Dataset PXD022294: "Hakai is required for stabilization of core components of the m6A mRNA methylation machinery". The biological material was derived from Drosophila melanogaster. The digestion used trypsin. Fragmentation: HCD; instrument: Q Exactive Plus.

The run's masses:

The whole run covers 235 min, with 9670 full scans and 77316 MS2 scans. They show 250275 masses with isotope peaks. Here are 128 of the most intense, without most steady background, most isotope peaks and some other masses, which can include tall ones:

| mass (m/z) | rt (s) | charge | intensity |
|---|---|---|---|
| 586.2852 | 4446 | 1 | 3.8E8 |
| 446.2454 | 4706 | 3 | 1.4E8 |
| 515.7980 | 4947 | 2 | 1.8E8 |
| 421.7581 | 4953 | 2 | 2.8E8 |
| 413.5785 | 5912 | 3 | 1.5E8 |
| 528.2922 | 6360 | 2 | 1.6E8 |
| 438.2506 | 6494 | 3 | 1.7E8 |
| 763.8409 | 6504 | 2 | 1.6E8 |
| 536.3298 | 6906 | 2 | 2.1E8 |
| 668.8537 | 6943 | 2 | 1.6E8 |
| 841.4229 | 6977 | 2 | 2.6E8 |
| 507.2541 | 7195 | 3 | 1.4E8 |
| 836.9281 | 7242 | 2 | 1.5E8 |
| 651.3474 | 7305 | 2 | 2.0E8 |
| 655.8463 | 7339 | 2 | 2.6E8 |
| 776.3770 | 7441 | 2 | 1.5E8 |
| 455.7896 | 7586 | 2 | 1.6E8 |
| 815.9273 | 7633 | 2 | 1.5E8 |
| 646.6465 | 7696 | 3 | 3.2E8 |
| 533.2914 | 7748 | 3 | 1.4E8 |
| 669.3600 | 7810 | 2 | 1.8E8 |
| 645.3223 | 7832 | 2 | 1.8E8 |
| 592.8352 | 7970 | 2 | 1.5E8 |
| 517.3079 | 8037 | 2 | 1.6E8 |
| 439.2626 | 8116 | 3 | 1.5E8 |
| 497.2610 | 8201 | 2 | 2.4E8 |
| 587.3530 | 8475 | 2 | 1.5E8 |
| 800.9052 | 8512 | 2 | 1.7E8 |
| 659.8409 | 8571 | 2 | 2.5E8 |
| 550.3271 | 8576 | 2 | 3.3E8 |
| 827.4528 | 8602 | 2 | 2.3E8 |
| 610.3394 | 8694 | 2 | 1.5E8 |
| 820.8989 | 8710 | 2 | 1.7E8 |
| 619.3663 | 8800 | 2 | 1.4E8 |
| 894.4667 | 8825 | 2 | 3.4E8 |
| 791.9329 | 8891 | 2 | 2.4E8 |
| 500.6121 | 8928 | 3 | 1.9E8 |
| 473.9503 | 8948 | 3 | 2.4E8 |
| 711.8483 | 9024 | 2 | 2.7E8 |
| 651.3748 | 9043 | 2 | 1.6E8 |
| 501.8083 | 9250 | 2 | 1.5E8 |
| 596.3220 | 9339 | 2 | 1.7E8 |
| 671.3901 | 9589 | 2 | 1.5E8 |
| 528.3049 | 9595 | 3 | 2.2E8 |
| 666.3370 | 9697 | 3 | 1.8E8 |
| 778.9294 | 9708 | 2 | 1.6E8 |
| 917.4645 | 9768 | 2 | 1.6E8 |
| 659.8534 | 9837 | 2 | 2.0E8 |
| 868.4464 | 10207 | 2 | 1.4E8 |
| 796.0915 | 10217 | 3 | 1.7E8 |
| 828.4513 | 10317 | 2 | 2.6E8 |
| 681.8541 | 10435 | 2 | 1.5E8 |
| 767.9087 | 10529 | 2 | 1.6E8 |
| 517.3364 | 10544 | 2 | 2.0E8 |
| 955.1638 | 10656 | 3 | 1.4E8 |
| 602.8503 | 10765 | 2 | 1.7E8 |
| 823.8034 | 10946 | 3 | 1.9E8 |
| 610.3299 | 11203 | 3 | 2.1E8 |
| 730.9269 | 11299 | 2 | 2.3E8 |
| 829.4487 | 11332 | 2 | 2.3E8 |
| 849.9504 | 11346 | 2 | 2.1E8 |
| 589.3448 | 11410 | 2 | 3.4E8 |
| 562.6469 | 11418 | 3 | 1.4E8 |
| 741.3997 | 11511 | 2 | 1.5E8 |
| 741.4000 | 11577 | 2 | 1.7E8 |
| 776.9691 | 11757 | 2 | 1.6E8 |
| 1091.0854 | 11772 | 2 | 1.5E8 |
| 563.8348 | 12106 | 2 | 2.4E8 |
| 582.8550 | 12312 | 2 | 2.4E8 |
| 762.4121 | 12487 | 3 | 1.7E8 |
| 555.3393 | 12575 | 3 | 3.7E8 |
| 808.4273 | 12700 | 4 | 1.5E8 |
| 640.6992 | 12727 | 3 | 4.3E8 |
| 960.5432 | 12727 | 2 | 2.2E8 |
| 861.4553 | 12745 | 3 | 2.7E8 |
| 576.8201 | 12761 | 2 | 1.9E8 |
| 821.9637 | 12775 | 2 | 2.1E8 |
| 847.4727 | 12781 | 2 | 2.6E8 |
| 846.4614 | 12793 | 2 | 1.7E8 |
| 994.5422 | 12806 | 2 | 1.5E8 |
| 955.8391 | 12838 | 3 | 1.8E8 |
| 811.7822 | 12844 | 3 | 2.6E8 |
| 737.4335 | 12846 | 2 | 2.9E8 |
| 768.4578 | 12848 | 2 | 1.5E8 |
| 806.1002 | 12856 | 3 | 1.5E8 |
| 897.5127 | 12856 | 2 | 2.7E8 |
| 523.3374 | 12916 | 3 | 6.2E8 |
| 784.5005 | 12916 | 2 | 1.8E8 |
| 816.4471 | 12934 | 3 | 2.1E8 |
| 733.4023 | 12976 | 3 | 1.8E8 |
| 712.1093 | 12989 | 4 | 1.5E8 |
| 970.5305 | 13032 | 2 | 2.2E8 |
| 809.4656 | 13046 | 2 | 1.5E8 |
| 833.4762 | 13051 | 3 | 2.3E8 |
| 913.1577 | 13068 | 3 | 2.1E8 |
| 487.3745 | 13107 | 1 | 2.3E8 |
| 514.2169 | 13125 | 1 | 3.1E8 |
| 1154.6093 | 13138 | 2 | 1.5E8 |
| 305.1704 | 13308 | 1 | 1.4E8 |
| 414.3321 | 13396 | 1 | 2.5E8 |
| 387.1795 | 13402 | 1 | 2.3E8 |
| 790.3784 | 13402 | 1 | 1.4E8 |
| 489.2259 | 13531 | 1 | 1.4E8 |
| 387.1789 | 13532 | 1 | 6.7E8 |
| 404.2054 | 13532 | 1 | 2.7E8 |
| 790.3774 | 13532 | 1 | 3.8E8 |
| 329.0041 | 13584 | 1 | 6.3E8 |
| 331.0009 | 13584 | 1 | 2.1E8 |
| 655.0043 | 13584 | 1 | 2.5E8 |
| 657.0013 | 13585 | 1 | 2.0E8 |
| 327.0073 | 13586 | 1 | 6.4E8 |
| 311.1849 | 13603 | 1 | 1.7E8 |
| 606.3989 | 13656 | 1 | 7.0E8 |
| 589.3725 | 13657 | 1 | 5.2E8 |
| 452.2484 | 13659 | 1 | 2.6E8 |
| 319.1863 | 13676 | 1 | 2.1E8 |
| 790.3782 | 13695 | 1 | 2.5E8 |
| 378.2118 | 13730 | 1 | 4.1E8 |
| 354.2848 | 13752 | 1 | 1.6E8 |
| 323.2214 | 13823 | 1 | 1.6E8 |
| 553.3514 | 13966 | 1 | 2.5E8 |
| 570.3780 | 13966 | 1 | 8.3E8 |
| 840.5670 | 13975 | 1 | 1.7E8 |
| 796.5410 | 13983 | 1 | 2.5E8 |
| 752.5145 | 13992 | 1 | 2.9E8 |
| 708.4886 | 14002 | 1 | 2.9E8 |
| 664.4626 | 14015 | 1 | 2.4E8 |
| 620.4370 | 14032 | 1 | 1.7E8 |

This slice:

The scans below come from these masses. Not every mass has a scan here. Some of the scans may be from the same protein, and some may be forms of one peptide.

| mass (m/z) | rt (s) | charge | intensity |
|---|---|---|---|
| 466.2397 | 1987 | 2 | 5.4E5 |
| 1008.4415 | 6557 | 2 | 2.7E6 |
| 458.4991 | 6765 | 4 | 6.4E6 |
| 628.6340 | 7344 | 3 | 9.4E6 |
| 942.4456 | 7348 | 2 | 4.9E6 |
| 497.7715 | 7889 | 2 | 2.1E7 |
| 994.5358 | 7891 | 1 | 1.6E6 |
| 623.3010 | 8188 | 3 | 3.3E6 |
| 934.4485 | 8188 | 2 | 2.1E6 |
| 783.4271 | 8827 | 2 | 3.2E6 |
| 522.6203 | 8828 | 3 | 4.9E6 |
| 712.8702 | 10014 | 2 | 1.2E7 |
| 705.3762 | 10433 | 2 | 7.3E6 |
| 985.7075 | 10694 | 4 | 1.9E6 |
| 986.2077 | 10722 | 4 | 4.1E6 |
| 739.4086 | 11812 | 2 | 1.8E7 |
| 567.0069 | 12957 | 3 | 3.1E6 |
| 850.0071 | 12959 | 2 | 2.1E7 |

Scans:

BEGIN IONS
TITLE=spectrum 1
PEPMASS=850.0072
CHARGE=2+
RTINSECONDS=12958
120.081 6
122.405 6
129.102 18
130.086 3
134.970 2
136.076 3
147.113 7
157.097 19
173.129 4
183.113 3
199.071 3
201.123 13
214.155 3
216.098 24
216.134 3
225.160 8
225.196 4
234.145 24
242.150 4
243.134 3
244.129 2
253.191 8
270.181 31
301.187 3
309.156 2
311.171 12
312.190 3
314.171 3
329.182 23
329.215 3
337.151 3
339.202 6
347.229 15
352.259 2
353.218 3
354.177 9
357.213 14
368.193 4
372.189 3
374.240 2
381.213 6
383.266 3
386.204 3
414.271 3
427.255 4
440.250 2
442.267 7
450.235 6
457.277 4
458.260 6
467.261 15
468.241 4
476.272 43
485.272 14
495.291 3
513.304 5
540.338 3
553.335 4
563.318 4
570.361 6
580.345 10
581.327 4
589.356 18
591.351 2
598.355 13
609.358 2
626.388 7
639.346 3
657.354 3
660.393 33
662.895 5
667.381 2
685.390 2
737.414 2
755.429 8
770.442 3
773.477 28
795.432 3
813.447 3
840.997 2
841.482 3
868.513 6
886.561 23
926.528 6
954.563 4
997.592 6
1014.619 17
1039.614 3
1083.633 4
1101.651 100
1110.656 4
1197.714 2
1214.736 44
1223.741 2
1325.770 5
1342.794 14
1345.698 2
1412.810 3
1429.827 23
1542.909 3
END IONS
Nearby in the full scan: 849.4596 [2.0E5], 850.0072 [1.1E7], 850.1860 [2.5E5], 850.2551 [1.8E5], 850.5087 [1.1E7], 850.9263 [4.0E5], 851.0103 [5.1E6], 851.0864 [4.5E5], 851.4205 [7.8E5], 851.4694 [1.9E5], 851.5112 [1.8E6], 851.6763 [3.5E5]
Candidates: {"GVLSQISQLLAIEISK": 0.99}
Source protein: Protein purity of essence (poe, Q9VLT5)
Peak annotations: 129.10: a2, 130.09: y1-NH3, 147.11: y1, 157.10: b2, 173.13: int. LS-CO, 183.11: int. LS-H2O, 201.12: int. LS, 214.16: int. QI-CO, 216.10: int. SQ, 216.13: y2-H2O, 234.15: y2, 242.15: int. QI, 243.13: int. IE, 270.18: b3, 311.17: int. LSQ-H2O, 314.17: int. AIE, 329.18: int. LSQ, 329.22: y3-H2O, 339.20: b4-H2O, 347.23: y3, 357.21: b4, 427.26: int. LAIE, 442.27: int. LSQI, 457.28: a5, 458.26: y4-H2O, 467.26: b5-H2O, 468.24: b5-NH3, 476.27: y4, 485.27: b5, 570.36: a6, 580.35: b6-H2O, 581.33: b6-NH3, 589.36: y5, 598.36: b6, 660.39: y6, 662.90: y12-H2O²⁺, 667.38: b7-H2O, 685.39: b7, 773.48: y7, 795.43: b8-H2O, 813.45: b8, 841.00: prec-H2O²⁺, 886.56: y8, 926.53: b9, 997.59: y9-NH3, 1014.62: y9, 1039.61: b10, 1083.63: y10-H2O, 1101.65: y10, 1110.66: b11, 1197.71: y11-NH3, 1214.74: y11, 1223.74: b12, 1325.77: y12-NH3, 1342.79: y12, 1412.81: y13-NH3, 1429.83: y13, 1542.91: y14

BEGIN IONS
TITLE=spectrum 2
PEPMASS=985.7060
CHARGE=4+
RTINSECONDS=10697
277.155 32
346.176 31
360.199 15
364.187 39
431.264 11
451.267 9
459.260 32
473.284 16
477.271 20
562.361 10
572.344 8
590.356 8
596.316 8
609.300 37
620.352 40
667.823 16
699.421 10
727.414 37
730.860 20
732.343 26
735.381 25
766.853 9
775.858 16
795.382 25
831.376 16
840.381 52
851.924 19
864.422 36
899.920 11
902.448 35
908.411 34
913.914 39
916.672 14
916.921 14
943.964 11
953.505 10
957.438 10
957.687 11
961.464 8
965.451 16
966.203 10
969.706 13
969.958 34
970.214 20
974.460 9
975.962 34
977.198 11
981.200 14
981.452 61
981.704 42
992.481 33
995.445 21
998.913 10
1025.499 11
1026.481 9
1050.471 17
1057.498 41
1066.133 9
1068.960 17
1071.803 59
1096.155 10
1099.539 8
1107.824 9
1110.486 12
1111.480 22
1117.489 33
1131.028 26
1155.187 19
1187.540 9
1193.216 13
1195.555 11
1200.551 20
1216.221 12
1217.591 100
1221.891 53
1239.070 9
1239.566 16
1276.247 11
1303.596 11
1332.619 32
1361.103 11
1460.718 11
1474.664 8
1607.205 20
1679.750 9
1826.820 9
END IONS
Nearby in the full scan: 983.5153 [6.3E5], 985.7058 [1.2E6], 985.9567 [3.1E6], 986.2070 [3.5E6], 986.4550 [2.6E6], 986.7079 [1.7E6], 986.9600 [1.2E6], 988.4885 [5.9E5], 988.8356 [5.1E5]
Candidates: {"LYSIIHPEEHDESEFYM[+15.9949]TLEKDPQQEDFLQGR": 0.99}
Source protein: Protein purity of essence (poe, Q9VLT5)
Peak annotations: 277.16: b2, 346.18: b3-H2O, 360.20: y3, 364.19: b3, 451.27: int. SIIH, 459.26: b4-H2O, 473.28: y4, 477.27: b4, 562.36: a5, 572.34: b5-H2O, 590.36: b5, 609.30: y10²⁺, 620.35: y5, 667.82: b11²⁺, 699.42: a6, 727.41: b6, 730.86: y12²⁺, 732.34: b12²⁺, 735.38: y6, 766.85: b13-H2O²⁺, 775.86: b13²⁺, 795.38: y13²⁺, 831.38: b14-H2O²⁺, 840.38: b14²⁺, 851.92: y14²⁺, 864.42: y7, 902.45: y15²⁺, 908.41: b22³⁺, 913.91: b15²⁺, 916.67: y30⁴⁺, 916.92: y30⁴⁺ iso1, 943.96: y16-CH4SO²⁺, 953.51: b8, 957.44: y31⁴⁺, 957.69: y31⁴⁺ iso1, 969.71: prec-CH4SO⁴⁺, 969.96: prec-CH4SO⁴⁺ iso1, 970.21: prec-CH4SO⁴⁺ iso2, 975.96: y16²⁺, 981.20: prec-H2O⁴⁺, 981.45: prec-NH3⁴⁺, 981.70: prec-NH3⁴⁺ iso1, 992.48: y8, 995.45: b16²⁺, 1025.50: y17-CH4SO²⁺, 1057.50: y17²⁺, 1068.96: b17²⁺, 1071.80: y26³⁺, 1110.49: b18-H2O²⁺, 1117.49: y27³⁺, 1131.03: y18²⁺, 1155.19: y28³⁺, 1195.56: y19²⁺, 1217.59: y10, 1221.89: y30³⁺, 1239.07: y20²⁺, 1239.57: y20²⁺ iso1, 1276.25: y31³⁺, 1303.60: y21²⁺, 1332.62: y11, 1361.10: y22²⁺, 1460.72: y12, 1474.66: b24²⁺, 1607.21: y26²⁺, 1679.75: b14, 1826.82: b15

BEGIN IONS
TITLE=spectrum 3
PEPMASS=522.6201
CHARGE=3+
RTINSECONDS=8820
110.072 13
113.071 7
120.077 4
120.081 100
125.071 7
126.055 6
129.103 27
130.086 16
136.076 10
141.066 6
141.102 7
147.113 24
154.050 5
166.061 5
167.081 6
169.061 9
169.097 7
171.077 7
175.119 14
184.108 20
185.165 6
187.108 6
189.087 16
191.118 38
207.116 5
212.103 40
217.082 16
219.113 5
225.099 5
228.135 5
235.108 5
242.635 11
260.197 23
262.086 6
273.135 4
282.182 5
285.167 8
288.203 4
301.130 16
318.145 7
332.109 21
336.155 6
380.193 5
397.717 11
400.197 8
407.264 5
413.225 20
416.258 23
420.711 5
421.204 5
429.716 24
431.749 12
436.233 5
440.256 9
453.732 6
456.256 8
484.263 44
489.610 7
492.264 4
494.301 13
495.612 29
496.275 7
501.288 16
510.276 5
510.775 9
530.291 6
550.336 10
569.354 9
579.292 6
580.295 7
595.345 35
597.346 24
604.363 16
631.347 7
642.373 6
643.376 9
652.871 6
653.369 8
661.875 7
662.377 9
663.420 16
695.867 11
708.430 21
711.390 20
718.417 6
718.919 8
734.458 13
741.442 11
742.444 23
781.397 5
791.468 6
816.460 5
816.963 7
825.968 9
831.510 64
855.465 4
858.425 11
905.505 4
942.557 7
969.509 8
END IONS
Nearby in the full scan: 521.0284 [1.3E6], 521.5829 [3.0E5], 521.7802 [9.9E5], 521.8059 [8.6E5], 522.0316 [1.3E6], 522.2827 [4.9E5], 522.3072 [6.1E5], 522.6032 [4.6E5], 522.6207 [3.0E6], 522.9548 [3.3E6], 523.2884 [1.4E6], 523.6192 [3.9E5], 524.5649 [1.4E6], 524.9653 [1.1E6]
Candidates: {"RQQALNM[+15.9949]LTSFLK": 0.99}
Source protein: Protein purity of essence (poe, Q9VLT5)
Peak annotations: 120.08: imm. F, 129.10: y1-H2O, 130.09: y1-NH3, 147.11: y1, 207.12: b3²⁺, 242.64: b4²⁺, 260.20: y2, 285.17: b2, 318.15: int. TSF-H2O, 336.16: int. TSF, 407.26: y3, 413.23: b3, 420.71: b7-H2O²⁺, 421.20: b7-NH3²⁺, 429.72: b7²⁺, 484.26: b4, 494.30: y4, 501.29: prec-CH4SO³⁺, 569.35: a5, 580.30: b10²⁺, 595.35: y5, 597.35: b5, 708.43: y6, 711.39: b6, 791.47: y7-CH4SO, 855.47: y7, 858.43: b7, 905.51: y8-CH4SO, 969.51: y8

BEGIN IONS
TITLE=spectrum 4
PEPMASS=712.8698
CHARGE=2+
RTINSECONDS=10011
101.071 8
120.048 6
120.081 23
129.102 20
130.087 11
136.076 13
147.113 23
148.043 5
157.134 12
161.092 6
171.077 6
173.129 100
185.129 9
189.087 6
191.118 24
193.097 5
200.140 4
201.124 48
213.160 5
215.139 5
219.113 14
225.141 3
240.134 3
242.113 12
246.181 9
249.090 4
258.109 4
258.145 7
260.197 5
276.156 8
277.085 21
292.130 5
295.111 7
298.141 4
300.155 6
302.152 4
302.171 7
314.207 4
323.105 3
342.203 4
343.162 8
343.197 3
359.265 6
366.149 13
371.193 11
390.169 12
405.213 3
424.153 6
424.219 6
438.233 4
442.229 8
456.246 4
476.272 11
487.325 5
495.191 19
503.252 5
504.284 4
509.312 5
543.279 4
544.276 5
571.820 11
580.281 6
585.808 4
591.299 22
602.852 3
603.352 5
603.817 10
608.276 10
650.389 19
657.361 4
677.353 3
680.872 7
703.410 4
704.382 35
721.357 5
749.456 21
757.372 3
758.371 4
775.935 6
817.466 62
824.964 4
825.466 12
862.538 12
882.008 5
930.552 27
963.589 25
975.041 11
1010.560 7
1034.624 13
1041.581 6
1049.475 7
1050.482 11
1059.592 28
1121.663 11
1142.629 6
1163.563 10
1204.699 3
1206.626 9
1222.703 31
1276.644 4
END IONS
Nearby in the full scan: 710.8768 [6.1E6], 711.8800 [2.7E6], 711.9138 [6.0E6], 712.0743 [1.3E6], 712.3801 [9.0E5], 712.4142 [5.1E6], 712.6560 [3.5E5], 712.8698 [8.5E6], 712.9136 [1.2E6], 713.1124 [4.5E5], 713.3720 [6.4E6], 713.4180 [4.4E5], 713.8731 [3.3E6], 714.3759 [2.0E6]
Candidates: {"AFM[+15.9949]EILIDTVEK": 0.99}
Source protein: Protein purity of essence (poe, Q9VLT5)
Peak annotations: 120.08: imm. F, 129.10: y1-H2O, 130.09: y1-NH3, 147.11: y1, 191.12: a2, 219.11: b2, 258.15: y2-H2O, 276.16: y2, 302.15: b3-CH4SO, 342.20: int. LID, 366.15: b3, 390.17: int. M[+15.9949]EI, 424.15: int. FM[+15.9949]E, 476.27: y4, 495.19: b4, 503.25: int. M[+15.9949]EIL, 544.28: b5-CH4SO, 571.82: y10-CH4SO²⁺, 580.28: a5, 591.30: y5, 603.82: y10²⁺, 608.28: b5, 657.36: b6-CH4SO, 677.35: y11²⁺, 680.87: prec-CH4SO²⁺, 704.38: y6, 721.36: b6, 817.47: y7, 930.55: y8, 1041.58: y9-H2O, 1059.59: y9, 1142.63: y10-CH4SO, 1206.63: y10
Likely interfering peptide: TVTSATIVYQLVK, 2+, precursor 711.91. Ions: 201.12: b2, 246.18: y2, 302.17: b3, 359.27: y3, 487.33: y4, 650.39: y5, 749.46: y6, 862.54: y7, 963.59: y8, 1034.62: y9, 1121.66: y10, 1222.70: y11

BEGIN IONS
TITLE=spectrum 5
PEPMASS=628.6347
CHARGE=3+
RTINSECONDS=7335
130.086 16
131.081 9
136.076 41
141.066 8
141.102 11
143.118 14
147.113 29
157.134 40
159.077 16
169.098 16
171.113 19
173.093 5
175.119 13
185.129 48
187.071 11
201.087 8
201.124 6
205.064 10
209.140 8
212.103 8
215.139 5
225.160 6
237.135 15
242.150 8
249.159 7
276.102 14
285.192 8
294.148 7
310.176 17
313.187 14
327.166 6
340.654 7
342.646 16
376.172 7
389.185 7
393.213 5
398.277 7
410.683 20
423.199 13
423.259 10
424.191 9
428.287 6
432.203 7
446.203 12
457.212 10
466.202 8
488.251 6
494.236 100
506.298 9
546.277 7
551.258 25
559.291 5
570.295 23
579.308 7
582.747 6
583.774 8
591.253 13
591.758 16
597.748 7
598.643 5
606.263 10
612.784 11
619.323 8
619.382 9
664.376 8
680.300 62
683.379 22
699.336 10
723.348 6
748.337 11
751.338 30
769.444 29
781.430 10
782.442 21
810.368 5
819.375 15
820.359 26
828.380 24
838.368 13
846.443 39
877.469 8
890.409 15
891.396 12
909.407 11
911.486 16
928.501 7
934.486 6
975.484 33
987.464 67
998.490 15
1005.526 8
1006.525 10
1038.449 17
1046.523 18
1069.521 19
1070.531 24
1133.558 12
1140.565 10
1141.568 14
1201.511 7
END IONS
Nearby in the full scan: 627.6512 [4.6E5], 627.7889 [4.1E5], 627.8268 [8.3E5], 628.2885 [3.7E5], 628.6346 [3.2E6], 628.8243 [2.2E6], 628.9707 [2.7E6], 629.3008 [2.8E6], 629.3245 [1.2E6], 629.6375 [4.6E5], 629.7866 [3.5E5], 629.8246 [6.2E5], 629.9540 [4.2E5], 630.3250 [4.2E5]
Candidates: {"HVGEAGEASAEYLM[+15.9949]LYK": 0.99}
Source protein: Protein purity of essence (poe, Q9VLT5)
Peak annotations: 130.09: y1-NH3, 131.08: int. AS-CO, 136.08: imm. Y, 141.07: int. AS-H2O, 147.11: y1, 159.08: int. AS, 173.09: int. EA-CO, 187.07: int. GE, 201.09: int. EA, 209.14: a2, 212.10: b4²⁺, 237.14: b2, 310.18: y2, 340.65: b7²⁺, 376.17: b8²⁺, 410.68: b9-H2O²⁺, 423.20: b4, 423.26: y3, 424.19: int. YLM[+15.9949], 446.20: b10-H2O²⁺, 488.25: y7²⁺, 494.24: b5, 506.30: y4-CH4SO, 551.26: b6, 570.30: y4, 619.38: y5-CH4SO, 680.30: b7, 683.38: y5, 751.34: b8, 782.44: y6-CH4SO, 820.36: b9-H2O, 838.37: b9, 846.44: y6, 891.40: b10-H2O, 909.41: b10, 911.49: y7-CH4SO, 975.48: y7, 1038.45: b11, 1046.52: y8, 1133.56: y9, 1201.51: b12

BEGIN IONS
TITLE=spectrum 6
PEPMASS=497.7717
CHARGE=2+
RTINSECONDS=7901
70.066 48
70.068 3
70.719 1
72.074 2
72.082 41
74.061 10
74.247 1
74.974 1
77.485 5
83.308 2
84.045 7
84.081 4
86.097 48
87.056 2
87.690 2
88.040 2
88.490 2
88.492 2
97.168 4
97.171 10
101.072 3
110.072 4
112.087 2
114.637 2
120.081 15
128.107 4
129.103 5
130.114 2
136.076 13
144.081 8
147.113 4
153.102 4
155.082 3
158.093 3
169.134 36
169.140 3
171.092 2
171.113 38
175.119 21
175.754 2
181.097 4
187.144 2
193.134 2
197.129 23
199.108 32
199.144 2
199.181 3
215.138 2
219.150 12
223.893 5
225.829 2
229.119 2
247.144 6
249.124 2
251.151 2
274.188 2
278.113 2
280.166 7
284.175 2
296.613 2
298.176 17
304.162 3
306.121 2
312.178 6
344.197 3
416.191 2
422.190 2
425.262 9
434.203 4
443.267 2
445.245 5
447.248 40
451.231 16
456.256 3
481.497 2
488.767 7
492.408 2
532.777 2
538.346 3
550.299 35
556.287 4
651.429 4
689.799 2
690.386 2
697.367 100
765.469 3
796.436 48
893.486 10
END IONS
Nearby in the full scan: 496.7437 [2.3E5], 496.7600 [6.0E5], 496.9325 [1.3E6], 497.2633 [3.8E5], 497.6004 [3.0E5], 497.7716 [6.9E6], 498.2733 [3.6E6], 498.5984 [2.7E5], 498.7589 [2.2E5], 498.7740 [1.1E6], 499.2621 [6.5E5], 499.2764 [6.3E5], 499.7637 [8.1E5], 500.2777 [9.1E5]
Candidates: {"TPVFVFER": 0.99}
Source protein: Protein purity of essence (poe, Q9VLT5)
Peak annotations: 70.07: imm. P, 72.08: imm. V, 74.06: a1, 84.05: imm. E-H2O, 112.09: imm. R-NH3, 120.08: imm. F, 158.09: y1-NH3, 169.13: int. PV-CO, 171.11: a2, 175.12: y1, 181.10: b2-H2O, 197.13: int. PV, 199.11: b2, 219.15: int. VF-CO, 247.14: int. VF, 280.17: b3-H2O, 298.18: b3, 304.16: y2, 344.20: int. PVF, 434.20: y3-NH3, 443.27: int. PVFV, 445.25: b4, 447.25: y7²⁺, 451.23: y3, 488.77: prec-H2O²⁺, 550.30: y4, 697.37: y5, 796.44: y6, 893.49: y7

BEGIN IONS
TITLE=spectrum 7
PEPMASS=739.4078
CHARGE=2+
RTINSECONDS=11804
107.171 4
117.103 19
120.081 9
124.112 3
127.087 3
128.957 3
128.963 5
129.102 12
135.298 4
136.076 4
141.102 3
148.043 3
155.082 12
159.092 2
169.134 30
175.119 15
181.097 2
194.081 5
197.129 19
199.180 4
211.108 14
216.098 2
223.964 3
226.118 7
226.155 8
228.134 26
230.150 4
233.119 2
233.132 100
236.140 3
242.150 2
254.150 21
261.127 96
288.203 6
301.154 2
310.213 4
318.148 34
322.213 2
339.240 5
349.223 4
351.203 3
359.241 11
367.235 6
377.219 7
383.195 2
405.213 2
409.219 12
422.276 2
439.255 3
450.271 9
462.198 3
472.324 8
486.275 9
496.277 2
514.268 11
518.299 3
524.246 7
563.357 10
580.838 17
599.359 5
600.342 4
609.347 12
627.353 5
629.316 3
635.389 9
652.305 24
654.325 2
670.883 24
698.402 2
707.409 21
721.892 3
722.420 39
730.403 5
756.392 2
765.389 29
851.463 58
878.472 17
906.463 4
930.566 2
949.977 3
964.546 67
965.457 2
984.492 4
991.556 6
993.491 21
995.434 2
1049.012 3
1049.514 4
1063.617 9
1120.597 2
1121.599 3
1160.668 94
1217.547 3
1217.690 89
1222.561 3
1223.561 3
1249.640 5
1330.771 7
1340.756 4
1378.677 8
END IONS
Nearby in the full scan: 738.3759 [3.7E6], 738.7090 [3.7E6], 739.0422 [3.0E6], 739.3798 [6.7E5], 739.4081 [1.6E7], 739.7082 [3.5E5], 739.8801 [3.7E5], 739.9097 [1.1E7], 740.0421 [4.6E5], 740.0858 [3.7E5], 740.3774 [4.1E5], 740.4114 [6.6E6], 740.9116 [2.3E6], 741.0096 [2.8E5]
Candidates: {"M[+15.9949]LGPVLESYLALR": 0.99}
Source protein: Protein purity of essence (poe, Q9VLT5)
Peak annotations: 127.09: int. GP-CO, 136.08: imm. Y, 155.08: int. GP, 175.12: y1, 197.13: b2-CH4SO, 233.13: a2, 254.15: b3-CH4SO, 261.13: b2, 288.20: y2, 310.21: int. PVL, 318.15: b3, 351.20: b4-CH4SO, 359.24: y3, 367.24: int. LGPV, 439.26: int. PVLE, 450.27: b5-CH4SO, 472.32: y4, 486.28: a5, 514.27: b5, 563.36: b6-CH4SO, 580.84: y10²⁺, 599.36: a6, 600.34: y11-H2O²⁺, 609.35: y11²⁺, 627.35: b6, 635.39: y5, 707.41: prec-CH4SO²⁺, 722.42: y6, 730.40: prec-H2O²⁺, 756.39: b7, 851.46: y7, 964.55: y8, 1063.62: y9, 1160.67: y10, 1217.69: y11, 1330.77: y12

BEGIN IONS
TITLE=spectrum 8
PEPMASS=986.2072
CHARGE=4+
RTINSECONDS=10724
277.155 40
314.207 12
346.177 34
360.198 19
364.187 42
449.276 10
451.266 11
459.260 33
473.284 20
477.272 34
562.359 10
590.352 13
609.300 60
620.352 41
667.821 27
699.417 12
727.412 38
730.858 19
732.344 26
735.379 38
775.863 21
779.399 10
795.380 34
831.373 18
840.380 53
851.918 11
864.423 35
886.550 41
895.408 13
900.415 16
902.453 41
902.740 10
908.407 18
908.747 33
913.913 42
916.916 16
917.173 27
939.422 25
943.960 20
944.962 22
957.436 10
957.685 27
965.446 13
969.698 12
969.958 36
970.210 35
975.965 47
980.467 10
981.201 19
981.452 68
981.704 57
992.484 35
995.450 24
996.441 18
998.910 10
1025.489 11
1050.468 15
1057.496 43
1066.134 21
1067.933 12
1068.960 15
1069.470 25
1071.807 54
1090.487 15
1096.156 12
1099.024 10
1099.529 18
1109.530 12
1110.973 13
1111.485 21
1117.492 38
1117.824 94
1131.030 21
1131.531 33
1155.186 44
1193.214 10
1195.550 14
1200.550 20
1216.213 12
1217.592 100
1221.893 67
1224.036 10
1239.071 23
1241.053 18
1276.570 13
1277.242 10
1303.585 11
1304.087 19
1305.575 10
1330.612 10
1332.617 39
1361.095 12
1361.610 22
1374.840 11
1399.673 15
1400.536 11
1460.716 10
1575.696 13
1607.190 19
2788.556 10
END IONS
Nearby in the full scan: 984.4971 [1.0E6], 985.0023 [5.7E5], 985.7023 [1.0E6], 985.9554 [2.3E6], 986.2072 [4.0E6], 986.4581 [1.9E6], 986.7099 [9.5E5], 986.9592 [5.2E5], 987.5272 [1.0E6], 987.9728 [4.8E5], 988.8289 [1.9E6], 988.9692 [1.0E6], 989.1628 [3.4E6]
Candidates: {"LYSIIHPEEHDESEFYM[+15.9949]TLEKDPQQEDFLQGR with an M+2 precursor": 0.99}
Source protein: Protein purity of essence (poe, Q9VLT5)
Peak annotations: 277.16: b2, 314.21: int. SII, 346.18: b3-H2O, 360.20: y3, 364.19: b3, 449.28: a4, 451.27: int. SIIH, 459.26: b4-H2O, 473.28: y4, 477.27: b4, 562.36: a5, 590.35: b5, 609.30: y10²⁺, 620.35: y5, 667.82: b11²⁺, 699.42: a6, 727.41: b6, 730.86: y12²⁺, 732.34: b12²⁺, 735.38: y6, 775.86: b13²⁺, 795.38: y13²⁺, 831.37: b14-H2O²⁺, 840.38: b14²⁺, 851.92: y14²⁺, 864.42: y7, 902.45: y15²⁺, 908.41: b22³⁺, 908.75: b22³⁺ iso1, 913.91: b15²⁺, 943.96: y16-CH4SO²⁺, 957.44: y31⁴⁺, 957.69: y31⁴⁺ iso1, 975.97: y16²⁺, 981.20: prec-H2O⁴⁺, 981.45: prec-NH3⁴⁺, 981.70: prec-NH3⁴⁺ iso1, 992.48: y8, 995.45: b16²⁺, 996.44: y24³⁺, 1057.50: y17²⁺, 1068.96: b17²⁺, 1069.47: b17²⁺ iso1, 1071.81: y26³⁺, 1117.49: y27³⁺, 1117.82: y27³⁺ iso1, 1131.03: y18²⁺, 1131.53: y18²⁺ iso1, 1155.19: y28³⁺, 1195.55: y19²⁺, 1200.55: y10-NH3, 1217.59: y10, 1221.89: y30³⁺, 1239.07: y20²⁺, 1303.59: y21²⁺, 1304.09: y21²⁺ iso1, 1332.62: y11, 1361.10: y22²⁺, 1460.72: y12, 1607.19: y26²⁺

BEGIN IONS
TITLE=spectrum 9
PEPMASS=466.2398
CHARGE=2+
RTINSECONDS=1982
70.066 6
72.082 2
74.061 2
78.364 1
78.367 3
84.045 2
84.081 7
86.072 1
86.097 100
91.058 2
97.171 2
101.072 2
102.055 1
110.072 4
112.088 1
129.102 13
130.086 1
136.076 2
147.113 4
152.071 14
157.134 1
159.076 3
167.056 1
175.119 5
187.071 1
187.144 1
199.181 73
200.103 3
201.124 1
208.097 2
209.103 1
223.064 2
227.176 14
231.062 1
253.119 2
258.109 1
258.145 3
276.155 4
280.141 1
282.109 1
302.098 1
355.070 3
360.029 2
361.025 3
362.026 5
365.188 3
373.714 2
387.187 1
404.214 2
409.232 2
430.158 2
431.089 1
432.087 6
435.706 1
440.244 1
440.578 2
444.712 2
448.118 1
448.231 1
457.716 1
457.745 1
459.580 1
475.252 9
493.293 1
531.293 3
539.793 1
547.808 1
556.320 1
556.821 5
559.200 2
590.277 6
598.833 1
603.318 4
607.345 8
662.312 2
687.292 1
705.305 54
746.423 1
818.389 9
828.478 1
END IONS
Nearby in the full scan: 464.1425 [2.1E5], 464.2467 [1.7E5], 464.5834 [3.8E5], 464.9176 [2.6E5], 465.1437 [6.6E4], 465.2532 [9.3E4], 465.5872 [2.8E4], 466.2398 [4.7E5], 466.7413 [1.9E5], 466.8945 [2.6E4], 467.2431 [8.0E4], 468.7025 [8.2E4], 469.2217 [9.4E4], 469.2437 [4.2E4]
Candidates: {"LIDDAQEK": 0.99}
Source protein: Protein purity of essence (poe, Q9VLT5)
Peak annotations: 84.05: imm. E-H2O, 84.08: imm. K-NH3, 86.10: imm. L/I, 101.07: imm. Q, 102.06: imm. E, 129.10: y1-H2O, 130.09: y1-NH3, 147.11: y1, 159.08: int. DA-CO, 187.07: int. DA, 199.18: a2, 200.10: int. AQ, 227.18: b2, 231.06: int. DD, 258.11: int. QE, 258.15: y2-H2O, 276.16: y2, 302.10: int. DDA, 387.19: y3-NH3, 404.21: y3, 430.16: int. DDAQ, 475.25: y4, 590.28: y5, 687.29: y6-H2O, 705.31: y6, 818.39: y7

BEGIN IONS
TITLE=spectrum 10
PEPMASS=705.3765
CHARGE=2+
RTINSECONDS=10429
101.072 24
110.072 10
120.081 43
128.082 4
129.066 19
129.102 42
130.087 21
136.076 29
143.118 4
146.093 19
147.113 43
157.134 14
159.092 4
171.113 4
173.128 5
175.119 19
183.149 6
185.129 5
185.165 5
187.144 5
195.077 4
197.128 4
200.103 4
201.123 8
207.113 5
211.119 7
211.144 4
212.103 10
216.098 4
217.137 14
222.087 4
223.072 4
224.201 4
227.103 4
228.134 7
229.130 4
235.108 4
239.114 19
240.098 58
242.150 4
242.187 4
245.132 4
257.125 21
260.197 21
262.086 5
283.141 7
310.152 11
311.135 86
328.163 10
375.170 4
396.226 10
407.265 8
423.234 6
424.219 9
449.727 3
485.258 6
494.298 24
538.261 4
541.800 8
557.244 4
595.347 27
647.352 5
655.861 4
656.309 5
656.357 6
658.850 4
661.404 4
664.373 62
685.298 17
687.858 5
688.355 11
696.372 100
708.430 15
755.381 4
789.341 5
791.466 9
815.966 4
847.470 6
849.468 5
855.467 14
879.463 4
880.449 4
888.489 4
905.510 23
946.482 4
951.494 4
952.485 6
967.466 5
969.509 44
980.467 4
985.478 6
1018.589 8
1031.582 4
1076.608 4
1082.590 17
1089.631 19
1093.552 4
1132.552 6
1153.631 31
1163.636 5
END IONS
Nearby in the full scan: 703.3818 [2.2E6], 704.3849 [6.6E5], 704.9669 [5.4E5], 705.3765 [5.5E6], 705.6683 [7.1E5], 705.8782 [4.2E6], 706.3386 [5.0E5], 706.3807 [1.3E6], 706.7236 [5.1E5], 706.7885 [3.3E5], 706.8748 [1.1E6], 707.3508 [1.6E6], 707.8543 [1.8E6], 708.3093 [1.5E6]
Compared with scan 3, this peptide measures about 156.10 Da lighter. Recurring here: scan 3's y1, y2, y3, y4, y5, y6, y7 and y8. Moved by the same mass: scan 3's b3 to 257.13 (b2 here), b4 to 328.16 (b3 here).
Candidates: {"QQALNM[+15.9949]LTSFLK": 0.99}
Source protein: Protein purity of essence (poe, Q9VLT5)
Peak annotations: 101.07: a1, 120.08: imm. F, 129.10: y1-H2O, 130.09: y1-NH3, 147.11: y1, 157.13: int. AL-CO, 185.13: int. AL, 200.10: int. QA, 207.11: int. SF-CO, 228.13: int. LN, 229.13: a2, 235.11: int. SF, 239.11: b2-H2O, 240.10: b2-NH3, 242.19: y2-H2O, 257.13: b2, 260.20: y2, 262.09: int. NM[+15.9949], 310.15: b3-H2O, 311.14: b3-NH3, 328.16: b3, 375.17: int. LNM[+15.9949], 407.27: y3, 423.23: b4-H2O, 424.22: b4-NH3, 485.26: y8²⁺, 494.30: y4, 538.26: b5-NH3, 541.80: y9²⁺, 595.35: y5, 685.30: b6-NH3, 696.37: prec-H2O²⁺, 708.43: y6, 791.47: y7-CH4SO, 855.47: y7, 905.51: y8-CH4SO, 951.49: y8-H2O, 952.49: y8-NH3, 969.51: y8, 985.48: b9-H2O, 1018.59: y9-CH4SO, 1082.59: y9, 1089.63: y10-CH4SO, 1132.55: b10-H2O, 1153.63: y10

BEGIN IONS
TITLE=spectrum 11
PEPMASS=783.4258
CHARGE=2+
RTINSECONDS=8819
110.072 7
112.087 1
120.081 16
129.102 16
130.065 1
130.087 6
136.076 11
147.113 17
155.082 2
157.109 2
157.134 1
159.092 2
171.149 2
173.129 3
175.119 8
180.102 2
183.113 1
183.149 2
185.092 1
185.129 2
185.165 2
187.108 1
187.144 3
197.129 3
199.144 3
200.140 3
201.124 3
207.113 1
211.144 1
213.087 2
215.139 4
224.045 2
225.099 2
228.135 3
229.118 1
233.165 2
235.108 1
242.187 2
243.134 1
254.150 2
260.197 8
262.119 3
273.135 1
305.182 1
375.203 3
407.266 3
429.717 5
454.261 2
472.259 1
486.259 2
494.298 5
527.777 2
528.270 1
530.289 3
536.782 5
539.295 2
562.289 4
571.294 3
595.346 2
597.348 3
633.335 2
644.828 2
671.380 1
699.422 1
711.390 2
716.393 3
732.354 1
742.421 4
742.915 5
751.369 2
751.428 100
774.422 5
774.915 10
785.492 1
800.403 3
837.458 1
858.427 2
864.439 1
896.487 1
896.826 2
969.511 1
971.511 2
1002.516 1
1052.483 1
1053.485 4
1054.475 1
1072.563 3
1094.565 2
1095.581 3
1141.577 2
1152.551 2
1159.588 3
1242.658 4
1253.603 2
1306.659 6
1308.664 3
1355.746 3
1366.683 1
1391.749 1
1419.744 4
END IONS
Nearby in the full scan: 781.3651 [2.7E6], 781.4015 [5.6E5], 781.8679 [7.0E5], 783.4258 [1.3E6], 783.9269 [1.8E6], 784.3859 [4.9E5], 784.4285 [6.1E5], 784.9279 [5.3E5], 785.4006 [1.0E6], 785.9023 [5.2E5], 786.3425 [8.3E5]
The same neutral mass as scan 3, in a different charge state and at about the same time. Shared peaks include that scan's b7, b7²⁺, y1, y2, y3, y4, y5 and y8.
Candidates: {"RQQALNM[+15.9949]LTSFLK": 0.99}
Source protein: Protein purity of essence (poe, Q9VLT5)
Peak annotations: 112.09: imm. R-NH3, 120.08: imm. F, 129.10: y1-H2O, 130.09: y1-NH3, 147.11: y1, 242.19: y2-H2O, 260.20: y2, 407.27: y3, 429.72: b7²⁺, 486.26: b8²⁺, 494.30: y4, 527.78: b9-H2O²⁺, 528.27: b9-NH3²⁺, 536.78: b9²⁺, 571.29: b10-H2O²⁺, 595.35: y5, 597.35: b5, 644.83: b11-H2O²⁺, 711.39: b6, 751.43: prec-CH4SO²⁺, 774.42: prec-H2O²⁺, 774.92: prec-NH3²⁺, 837.46: y7-H2O, 858.43: b7, 969.51: y8, 971.51: b8, 1072.56: b9, 1141.58: b10-H2O, 1159.59: b10, 1242.66: b11-CH4SO, 1306.66: b11, 1355.75: b12-CH4SO, 1391.75: y12-H2O, 1419.74: b12

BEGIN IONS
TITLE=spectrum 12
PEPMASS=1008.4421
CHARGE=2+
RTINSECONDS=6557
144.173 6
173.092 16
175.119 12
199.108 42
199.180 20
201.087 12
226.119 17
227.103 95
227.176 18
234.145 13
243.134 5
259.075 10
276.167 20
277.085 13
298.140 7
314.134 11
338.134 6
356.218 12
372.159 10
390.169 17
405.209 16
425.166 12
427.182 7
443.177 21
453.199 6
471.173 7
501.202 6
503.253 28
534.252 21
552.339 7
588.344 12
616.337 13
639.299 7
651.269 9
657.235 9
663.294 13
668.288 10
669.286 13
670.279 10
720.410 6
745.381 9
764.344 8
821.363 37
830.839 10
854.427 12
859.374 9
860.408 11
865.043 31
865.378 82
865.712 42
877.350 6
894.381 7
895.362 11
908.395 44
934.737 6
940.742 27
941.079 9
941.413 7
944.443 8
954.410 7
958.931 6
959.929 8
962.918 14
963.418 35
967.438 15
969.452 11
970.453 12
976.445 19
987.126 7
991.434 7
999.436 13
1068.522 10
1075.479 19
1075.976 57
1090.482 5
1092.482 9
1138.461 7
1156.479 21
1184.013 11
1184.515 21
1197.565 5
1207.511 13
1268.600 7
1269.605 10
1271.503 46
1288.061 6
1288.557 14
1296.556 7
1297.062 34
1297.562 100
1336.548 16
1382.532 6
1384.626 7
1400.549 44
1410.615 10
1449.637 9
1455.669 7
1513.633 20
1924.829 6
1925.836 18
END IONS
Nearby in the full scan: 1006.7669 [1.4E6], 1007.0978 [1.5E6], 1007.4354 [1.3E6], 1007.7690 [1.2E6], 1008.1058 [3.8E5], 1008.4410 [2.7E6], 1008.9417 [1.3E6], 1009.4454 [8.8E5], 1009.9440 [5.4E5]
Candidates: {"LLEM[+15.9949]LEDM[+15.9949]TSGTEEETR": 0.99}
Source protein: Protein purity of essence (poe, Q9VLT5)
Peak annotations: 175.12: y1, 199.18: a2, 227.18: b2, 276.17: y2, 356.22: b3, 372.16: int. LEM[+15.9949]-H2O, 390.17: int. LEM[+15.9949], 405.21: y3, 503.25: b4, 534.25: y4, 552.34: b5-CH4SO, 588.34: a5, 616.34: b5, 663.29: y5, 745.38: b6, 764.34: y6, 821.36: y7, 830.84: y14²⁺, 860.41: b7, 895.36: y15²⁺, 908.40: y8, 976.45: prec-CH4SO²⁺, 991.43: y9-H2O, 999.44: prec-H2O²⁺, 1090.48: b9-H2O, 1092.48: y10-CH4SO, 1138.46: y10-H2O, 1156.48: y10, 1207.51: y11-CH4SO, 1271.50: y11, 1336.55: y12-CH4SO, 1382.53: y12-H2O, 1400.55: y12, 1449.64: y13-CH4SO, 1513.63: y13

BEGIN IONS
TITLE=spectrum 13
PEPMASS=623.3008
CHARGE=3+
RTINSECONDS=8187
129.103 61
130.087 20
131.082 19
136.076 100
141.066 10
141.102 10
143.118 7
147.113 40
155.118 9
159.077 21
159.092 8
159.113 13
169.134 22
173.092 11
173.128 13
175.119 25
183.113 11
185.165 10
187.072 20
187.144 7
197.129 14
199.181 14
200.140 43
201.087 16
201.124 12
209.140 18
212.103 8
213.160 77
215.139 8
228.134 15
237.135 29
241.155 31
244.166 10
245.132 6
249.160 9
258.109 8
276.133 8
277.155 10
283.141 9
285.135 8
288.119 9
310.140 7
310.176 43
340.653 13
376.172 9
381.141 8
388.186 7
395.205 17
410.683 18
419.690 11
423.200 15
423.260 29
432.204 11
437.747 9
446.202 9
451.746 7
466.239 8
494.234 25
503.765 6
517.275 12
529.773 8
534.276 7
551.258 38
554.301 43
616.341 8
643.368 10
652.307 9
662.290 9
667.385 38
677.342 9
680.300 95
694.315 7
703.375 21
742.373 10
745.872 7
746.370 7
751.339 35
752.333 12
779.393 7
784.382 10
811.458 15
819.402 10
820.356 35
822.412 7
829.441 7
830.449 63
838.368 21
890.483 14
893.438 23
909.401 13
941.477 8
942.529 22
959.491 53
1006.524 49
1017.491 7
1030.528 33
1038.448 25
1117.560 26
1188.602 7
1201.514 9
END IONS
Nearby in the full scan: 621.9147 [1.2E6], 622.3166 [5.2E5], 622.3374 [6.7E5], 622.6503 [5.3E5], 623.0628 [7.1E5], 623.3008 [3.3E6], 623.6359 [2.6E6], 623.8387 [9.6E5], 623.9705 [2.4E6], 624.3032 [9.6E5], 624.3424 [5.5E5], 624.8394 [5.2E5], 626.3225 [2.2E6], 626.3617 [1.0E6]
Relative to scan 5, this peptide measures about 16.00 Da lighter. Recurring here: scan 5's b8²⁺, b9, b10, b11, b12, y1, y2 and y3. Shifted by that mass: scan 5's y4 to 554.30, y5 to 667.39, y6 to 830.45, y7 to 959.49, y8 to 1030.53.
Candidates: {"HVGEAGEASAEYLMLYK": 0.99}
Source protein: Protein purity of essence (poe, Q9VLT5)
Peak annotations: 129.10: y1-H2O, 130.09: y1-NH3, 131.08: int. AS-CO, 136.08: imm. Y, 141.07: int. AS-H2O, 147.11: y1, 159.08: int. AS, 173.09: int. EA-CO, 187.07: int. GE, 201.09: int. EA, 209.14: a2, 212.10: b4²⁺, 237.14: b2, 245.13: int. LM, 249.16: int. YL-CO, 258.11: int. GEA, 276.13: b6²⁺, 277.16: int. YL, 288.12: int. EAS, 310.18: y2, 340.65: b7²⁺, 376.17: b8²⁺, 395.21: a4, 410.68: b9-H2O²⁺, 419.69: b9²⁺, 423.20: b4, 423.26: y3, 446.20: b10-H2O²⁺, 466.24: a5, 494.23: b5, 551.26: b6, 554.30: y4, 652.31: a7, 662.29: b7-H2O, 667.39: y5, 680.30: b7, 751.34: b8, 820.36: b9-H2O, 830.45: y6, 838.37: b9, 909.40: b10, 941.48: y7-H2O, 959.49: y7, 1030.53: y8, 1038.45: b11, 1117.56: y9, 1188.60: y10, 1201.51: b12

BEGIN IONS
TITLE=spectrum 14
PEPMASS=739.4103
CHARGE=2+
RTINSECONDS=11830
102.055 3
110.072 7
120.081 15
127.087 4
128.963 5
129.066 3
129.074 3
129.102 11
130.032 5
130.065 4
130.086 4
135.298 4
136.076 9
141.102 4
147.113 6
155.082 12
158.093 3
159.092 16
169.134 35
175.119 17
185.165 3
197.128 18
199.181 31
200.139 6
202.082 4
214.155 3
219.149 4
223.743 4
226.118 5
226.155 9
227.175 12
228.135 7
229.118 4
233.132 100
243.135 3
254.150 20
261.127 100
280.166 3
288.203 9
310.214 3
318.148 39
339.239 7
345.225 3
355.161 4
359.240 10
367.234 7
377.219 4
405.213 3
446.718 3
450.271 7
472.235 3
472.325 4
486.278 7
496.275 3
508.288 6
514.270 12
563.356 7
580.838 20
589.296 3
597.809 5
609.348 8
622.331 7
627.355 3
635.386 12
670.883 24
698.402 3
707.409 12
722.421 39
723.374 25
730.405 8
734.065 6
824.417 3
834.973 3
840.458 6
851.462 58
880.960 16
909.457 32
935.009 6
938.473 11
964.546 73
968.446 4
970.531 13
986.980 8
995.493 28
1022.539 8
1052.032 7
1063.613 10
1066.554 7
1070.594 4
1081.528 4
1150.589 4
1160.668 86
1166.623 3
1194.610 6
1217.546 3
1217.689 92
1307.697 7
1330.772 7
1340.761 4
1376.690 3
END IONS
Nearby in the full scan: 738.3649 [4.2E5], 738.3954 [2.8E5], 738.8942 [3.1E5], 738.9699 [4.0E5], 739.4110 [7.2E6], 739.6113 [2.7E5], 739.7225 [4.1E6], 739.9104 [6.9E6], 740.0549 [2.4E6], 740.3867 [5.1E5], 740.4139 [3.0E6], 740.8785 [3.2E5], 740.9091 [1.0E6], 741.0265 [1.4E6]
Same precursor as scan 7 and at about the same time. The peaks in common include scan 7's y7, y8, y9, y10, y10²⁺, y11, y11²⁺ and y12.
Candidates: {"M[+15.9949]LGPVLESYLALR": 0.99}
Source protein: Protein purity of essence (poe, Q9VLT5)
Peak annotations: 102.06: imm. E, 127.09: int. GP-CO, 136.08: imm. Y, 155.08: int. GP, 158.09: y1-NH3, 175.12: y1, 197.13: b2-CH4SO, 233.13: a2, 243.14: int. LE, 254.15: b3-CH4SO, 261.13: b2, 288.20: y2, 310.21: int. PVL, 318.15: b3, 359.24: y3, 367.23: int. LGPV, 450.27: b5-CH4SO, 472.33: y4, 486.28: a5, 514.27: b5, 563.36: b6-CH4SO, 580.84: y10²⁺, 609.35: y11²⁺, 627.36: b6, 635.39: y5, 707.41: prec-CH4SO²⁺, 722.42: y6, 730.41: prec-H2O²⁺, 851.46: y7, 964.55: y8, 1063.61: y9, 1160.67: y10, 1217.69: y11, 1330.77: y12

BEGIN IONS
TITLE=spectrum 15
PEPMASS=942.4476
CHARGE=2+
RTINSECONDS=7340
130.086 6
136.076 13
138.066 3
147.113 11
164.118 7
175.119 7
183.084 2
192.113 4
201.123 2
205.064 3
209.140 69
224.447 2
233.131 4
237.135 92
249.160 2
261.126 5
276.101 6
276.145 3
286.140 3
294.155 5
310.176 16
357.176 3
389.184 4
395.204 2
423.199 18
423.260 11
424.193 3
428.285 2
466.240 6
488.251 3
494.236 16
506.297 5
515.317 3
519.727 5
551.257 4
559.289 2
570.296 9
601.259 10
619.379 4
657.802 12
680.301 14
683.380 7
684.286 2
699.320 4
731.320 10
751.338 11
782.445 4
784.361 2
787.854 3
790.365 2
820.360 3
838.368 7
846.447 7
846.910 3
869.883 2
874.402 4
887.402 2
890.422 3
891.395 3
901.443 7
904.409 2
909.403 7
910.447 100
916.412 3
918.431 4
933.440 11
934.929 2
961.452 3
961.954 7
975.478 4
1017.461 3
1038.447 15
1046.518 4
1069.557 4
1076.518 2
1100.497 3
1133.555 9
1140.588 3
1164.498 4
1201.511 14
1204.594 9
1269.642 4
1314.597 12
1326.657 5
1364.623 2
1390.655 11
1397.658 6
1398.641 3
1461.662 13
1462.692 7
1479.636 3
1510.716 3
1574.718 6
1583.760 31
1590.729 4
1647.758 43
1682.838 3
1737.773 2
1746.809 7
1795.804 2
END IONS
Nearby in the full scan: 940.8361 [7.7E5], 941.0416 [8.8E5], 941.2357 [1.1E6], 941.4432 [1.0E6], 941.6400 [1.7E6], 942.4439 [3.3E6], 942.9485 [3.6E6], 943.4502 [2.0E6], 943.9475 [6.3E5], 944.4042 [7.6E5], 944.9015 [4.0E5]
Same neutral mass as scan 5, at another charge and at about the same time. Recurring here: that scan's y2, y3, y4, y5, y6, y7, y8 and y9.
Candidates: {"HVGEAGEASAEYLM[+15.9949]LYK": 0.99}
Source protein: Protein purity of essence (poe, Q9VLT5)
Peak annotations: 130.09: y1-NH3, 136.08: imm. Y, 147.11: y1, 209.14: a2, 233.13: int. LM[+15.9949]-CO, 237.14: b2, 261.13: int. LM[+15.9949], 276.15: b3-H2O, 286.14: int. VGE, 294.16: b3, 310.18: y2, 357.18: int. VGEA, 395.20: a4, 423.20: b4, 423.26: y3, 424.19: int. YLM[+15.9949], 466.24: a5, 494.24: b5, 506.30: y4-CH4SO, 519.73: b11²⁺, 551.26: b6, 570.30: y4, 601.26: b12²⁺, 619.38: y5-CH4SO, 657.80: b13²⁺, 680.30: b7, 683.38: y5, 731.32: b14²⁺, 751.34: b8, 782.45: y6-CH4SO, 787.85: b15²⁺, 820.36: b9-H2O, 838.37: b9, 846.45: y6, 891.40: b10-H2O, 909.40: b10, 910.45: prec-CH4SO²⁺, 933.44: prec-H2O²⁺, 975.48: y7, 1038.45: b11, 1046.52: y8, 1069.56: y9-CH4SO, 1133.56: y9, 1140.59: y10-CH4SO, 1201.51: b12, 1204.59: y10, 1269.64: y11-CH4SO, 1314.60: b13, 1326.66: y12-CH4SO, 1390.66: y12, 1510.72: b15-CH4SO, 1574.72: b15, 1583.76: y15-CH4SO, 1590.73: y14, 1647.76: y15, 1682.84: y16-CH4SO, 1737.77: b16

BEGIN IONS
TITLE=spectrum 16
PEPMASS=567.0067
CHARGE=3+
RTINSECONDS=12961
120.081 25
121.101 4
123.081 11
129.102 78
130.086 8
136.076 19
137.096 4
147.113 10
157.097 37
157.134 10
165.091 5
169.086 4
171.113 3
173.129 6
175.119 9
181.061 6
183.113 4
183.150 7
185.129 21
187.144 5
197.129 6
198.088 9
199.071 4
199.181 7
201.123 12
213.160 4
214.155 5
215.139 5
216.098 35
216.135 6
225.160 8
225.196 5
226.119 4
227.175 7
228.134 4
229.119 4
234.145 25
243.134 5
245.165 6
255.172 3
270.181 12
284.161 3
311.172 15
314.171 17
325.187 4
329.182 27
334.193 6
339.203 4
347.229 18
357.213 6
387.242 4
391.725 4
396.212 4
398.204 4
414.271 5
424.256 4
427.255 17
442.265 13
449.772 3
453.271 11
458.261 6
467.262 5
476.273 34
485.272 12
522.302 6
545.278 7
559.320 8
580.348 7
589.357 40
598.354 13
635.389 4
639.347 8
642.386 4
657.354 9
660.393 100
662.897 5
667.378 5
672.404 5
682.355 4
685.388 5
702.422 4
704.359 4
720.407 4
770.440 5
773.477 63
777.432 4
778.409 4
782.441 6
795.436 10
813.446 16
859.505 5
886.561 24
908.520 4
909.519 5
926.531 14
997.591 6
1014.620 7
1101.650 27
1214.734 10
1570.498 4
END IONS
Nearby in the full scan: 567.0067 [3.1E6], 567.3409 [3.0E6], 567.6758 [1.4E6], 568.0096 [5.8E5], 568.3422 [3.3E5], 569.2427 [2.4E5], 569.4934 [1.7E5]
Same neutral mass as scan 1, at another charge and at about the same time. The peaks in common include that scan's y4, y5, y6, y7, y8, y9, y10 and y11.
Candidates: {"GVLSQISQLLAIEISK": 0.99}
Source protein: Protein purity of essence (poe, Q9VLT5)
Peak annotations: 129.10: a2, 130.09: y1-NH3, 147.11: y1, 157.10: b2, 157.13: int. LA-CO, 173.13: int. LS-CO, 183.11: int. LS-H2O, 185.13: int. LA, 198.09: int. SQ-H2O, 199.18: int. LL-CO, 201.12: int. LS, 213.16: int. VL, 215.14: int. IE-CO, 216.10: int. SQ, 216.14: y2-H2O, 227.18: int. LL, 234.15: y2, 243.13: int. IE, 270.18: b3, 311.17: int. LSQ-H2O, 314.17: int. AIE, 329.18: int. LSQ, 339.20: b4-H2O, 347.23: y3, 357.21: b4, 387.24: y7²⁺, 427.26: int. LAIE, 442.27: int. LSQI, 458.26: y4-H2O, 467.26: b5-H2O, 476.27: y4, 485.27: b5, 580.35: b6-H2O, 589.36: y5, 598.35: b6, 642.39: y6-H2O, 660.39: y6, 662.90: y12-H2O²⁺, 667.38: b7-H2O, 685.39: b7, 773.48: y7, 795.44: b8-H2O, 813.45: b8, 886.56: y8, 908.52: b9-H2O, 926.53: b9, 997.59: y9-NH3, 1014.62: y9, 1101.65: y10, 1214.73: y11

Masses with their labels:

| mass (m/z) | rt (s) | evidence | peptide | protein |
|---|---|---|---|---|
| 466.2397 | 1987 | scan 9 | LIDDAQEK | poe |
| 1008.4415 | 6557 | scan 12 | LLEM[+15.9949]LEDM[+15.9949]TSGTEEETR | poe |
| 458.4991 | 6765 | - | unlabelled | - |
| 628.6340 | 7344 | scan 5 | HVGEAGEASAEYLM[+15.9949]LYK | poe |
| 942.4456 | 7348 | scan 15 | HVGEAGEASAEYLM[+15.9949]LYK | poe |
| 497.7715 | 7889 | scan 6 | TPVFVFER | poe |
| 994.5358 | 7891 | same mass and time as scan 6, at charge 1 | TPVFVFER | poe |
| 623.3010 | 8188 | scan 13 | HVGEAGEASAEYLMLYK | poe |
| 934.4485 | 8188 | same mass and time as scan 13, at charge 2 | HVGEAGEASAEYLMLYK | poe |
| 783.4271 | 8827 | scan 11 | RQQALNM[+15.9949]LTSFLK | poe |
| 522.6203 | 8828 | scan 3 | RQQALNM[+15.9949]LTSFLK | poe |
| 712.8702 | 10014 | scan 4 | AFM[+15.9949]EILIDTVEK | poe |
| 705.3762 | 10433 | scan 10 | QQALNM[+15.9949]LTSFLK | poe |
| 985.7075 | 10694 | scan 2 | LYSIIHPEEHDESEFYM[+15.9949]TLEKDPQQEDFLQGR | poe |
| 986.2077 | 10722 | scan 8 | LYSIIHPEEHDESEFYM[+15.9949]TLEKDPQQEDFLQGR with an M+2 precursor | poe |
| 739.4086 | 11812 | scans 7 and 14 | M[+15.9949]LGPVLESYLALR | poe |
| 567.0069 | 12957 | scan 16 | GVLSQISQLLAIEISK | poe |
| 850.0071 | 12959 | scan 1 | GVLSQISQLLAIEISK | poe |

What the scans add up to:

- Scans 1, 2, 3, 4, 5, 6, 7, 8, 9, 10, 11, 12, 13, 14, 15 and 16: 10 peptides of Protein purity of essence (poe, Q9VLT5). These scans cover residues 4285-4314, 4330-4345, 4388-4400, 4409-4445 and 4453-4492 of its 5322 residues.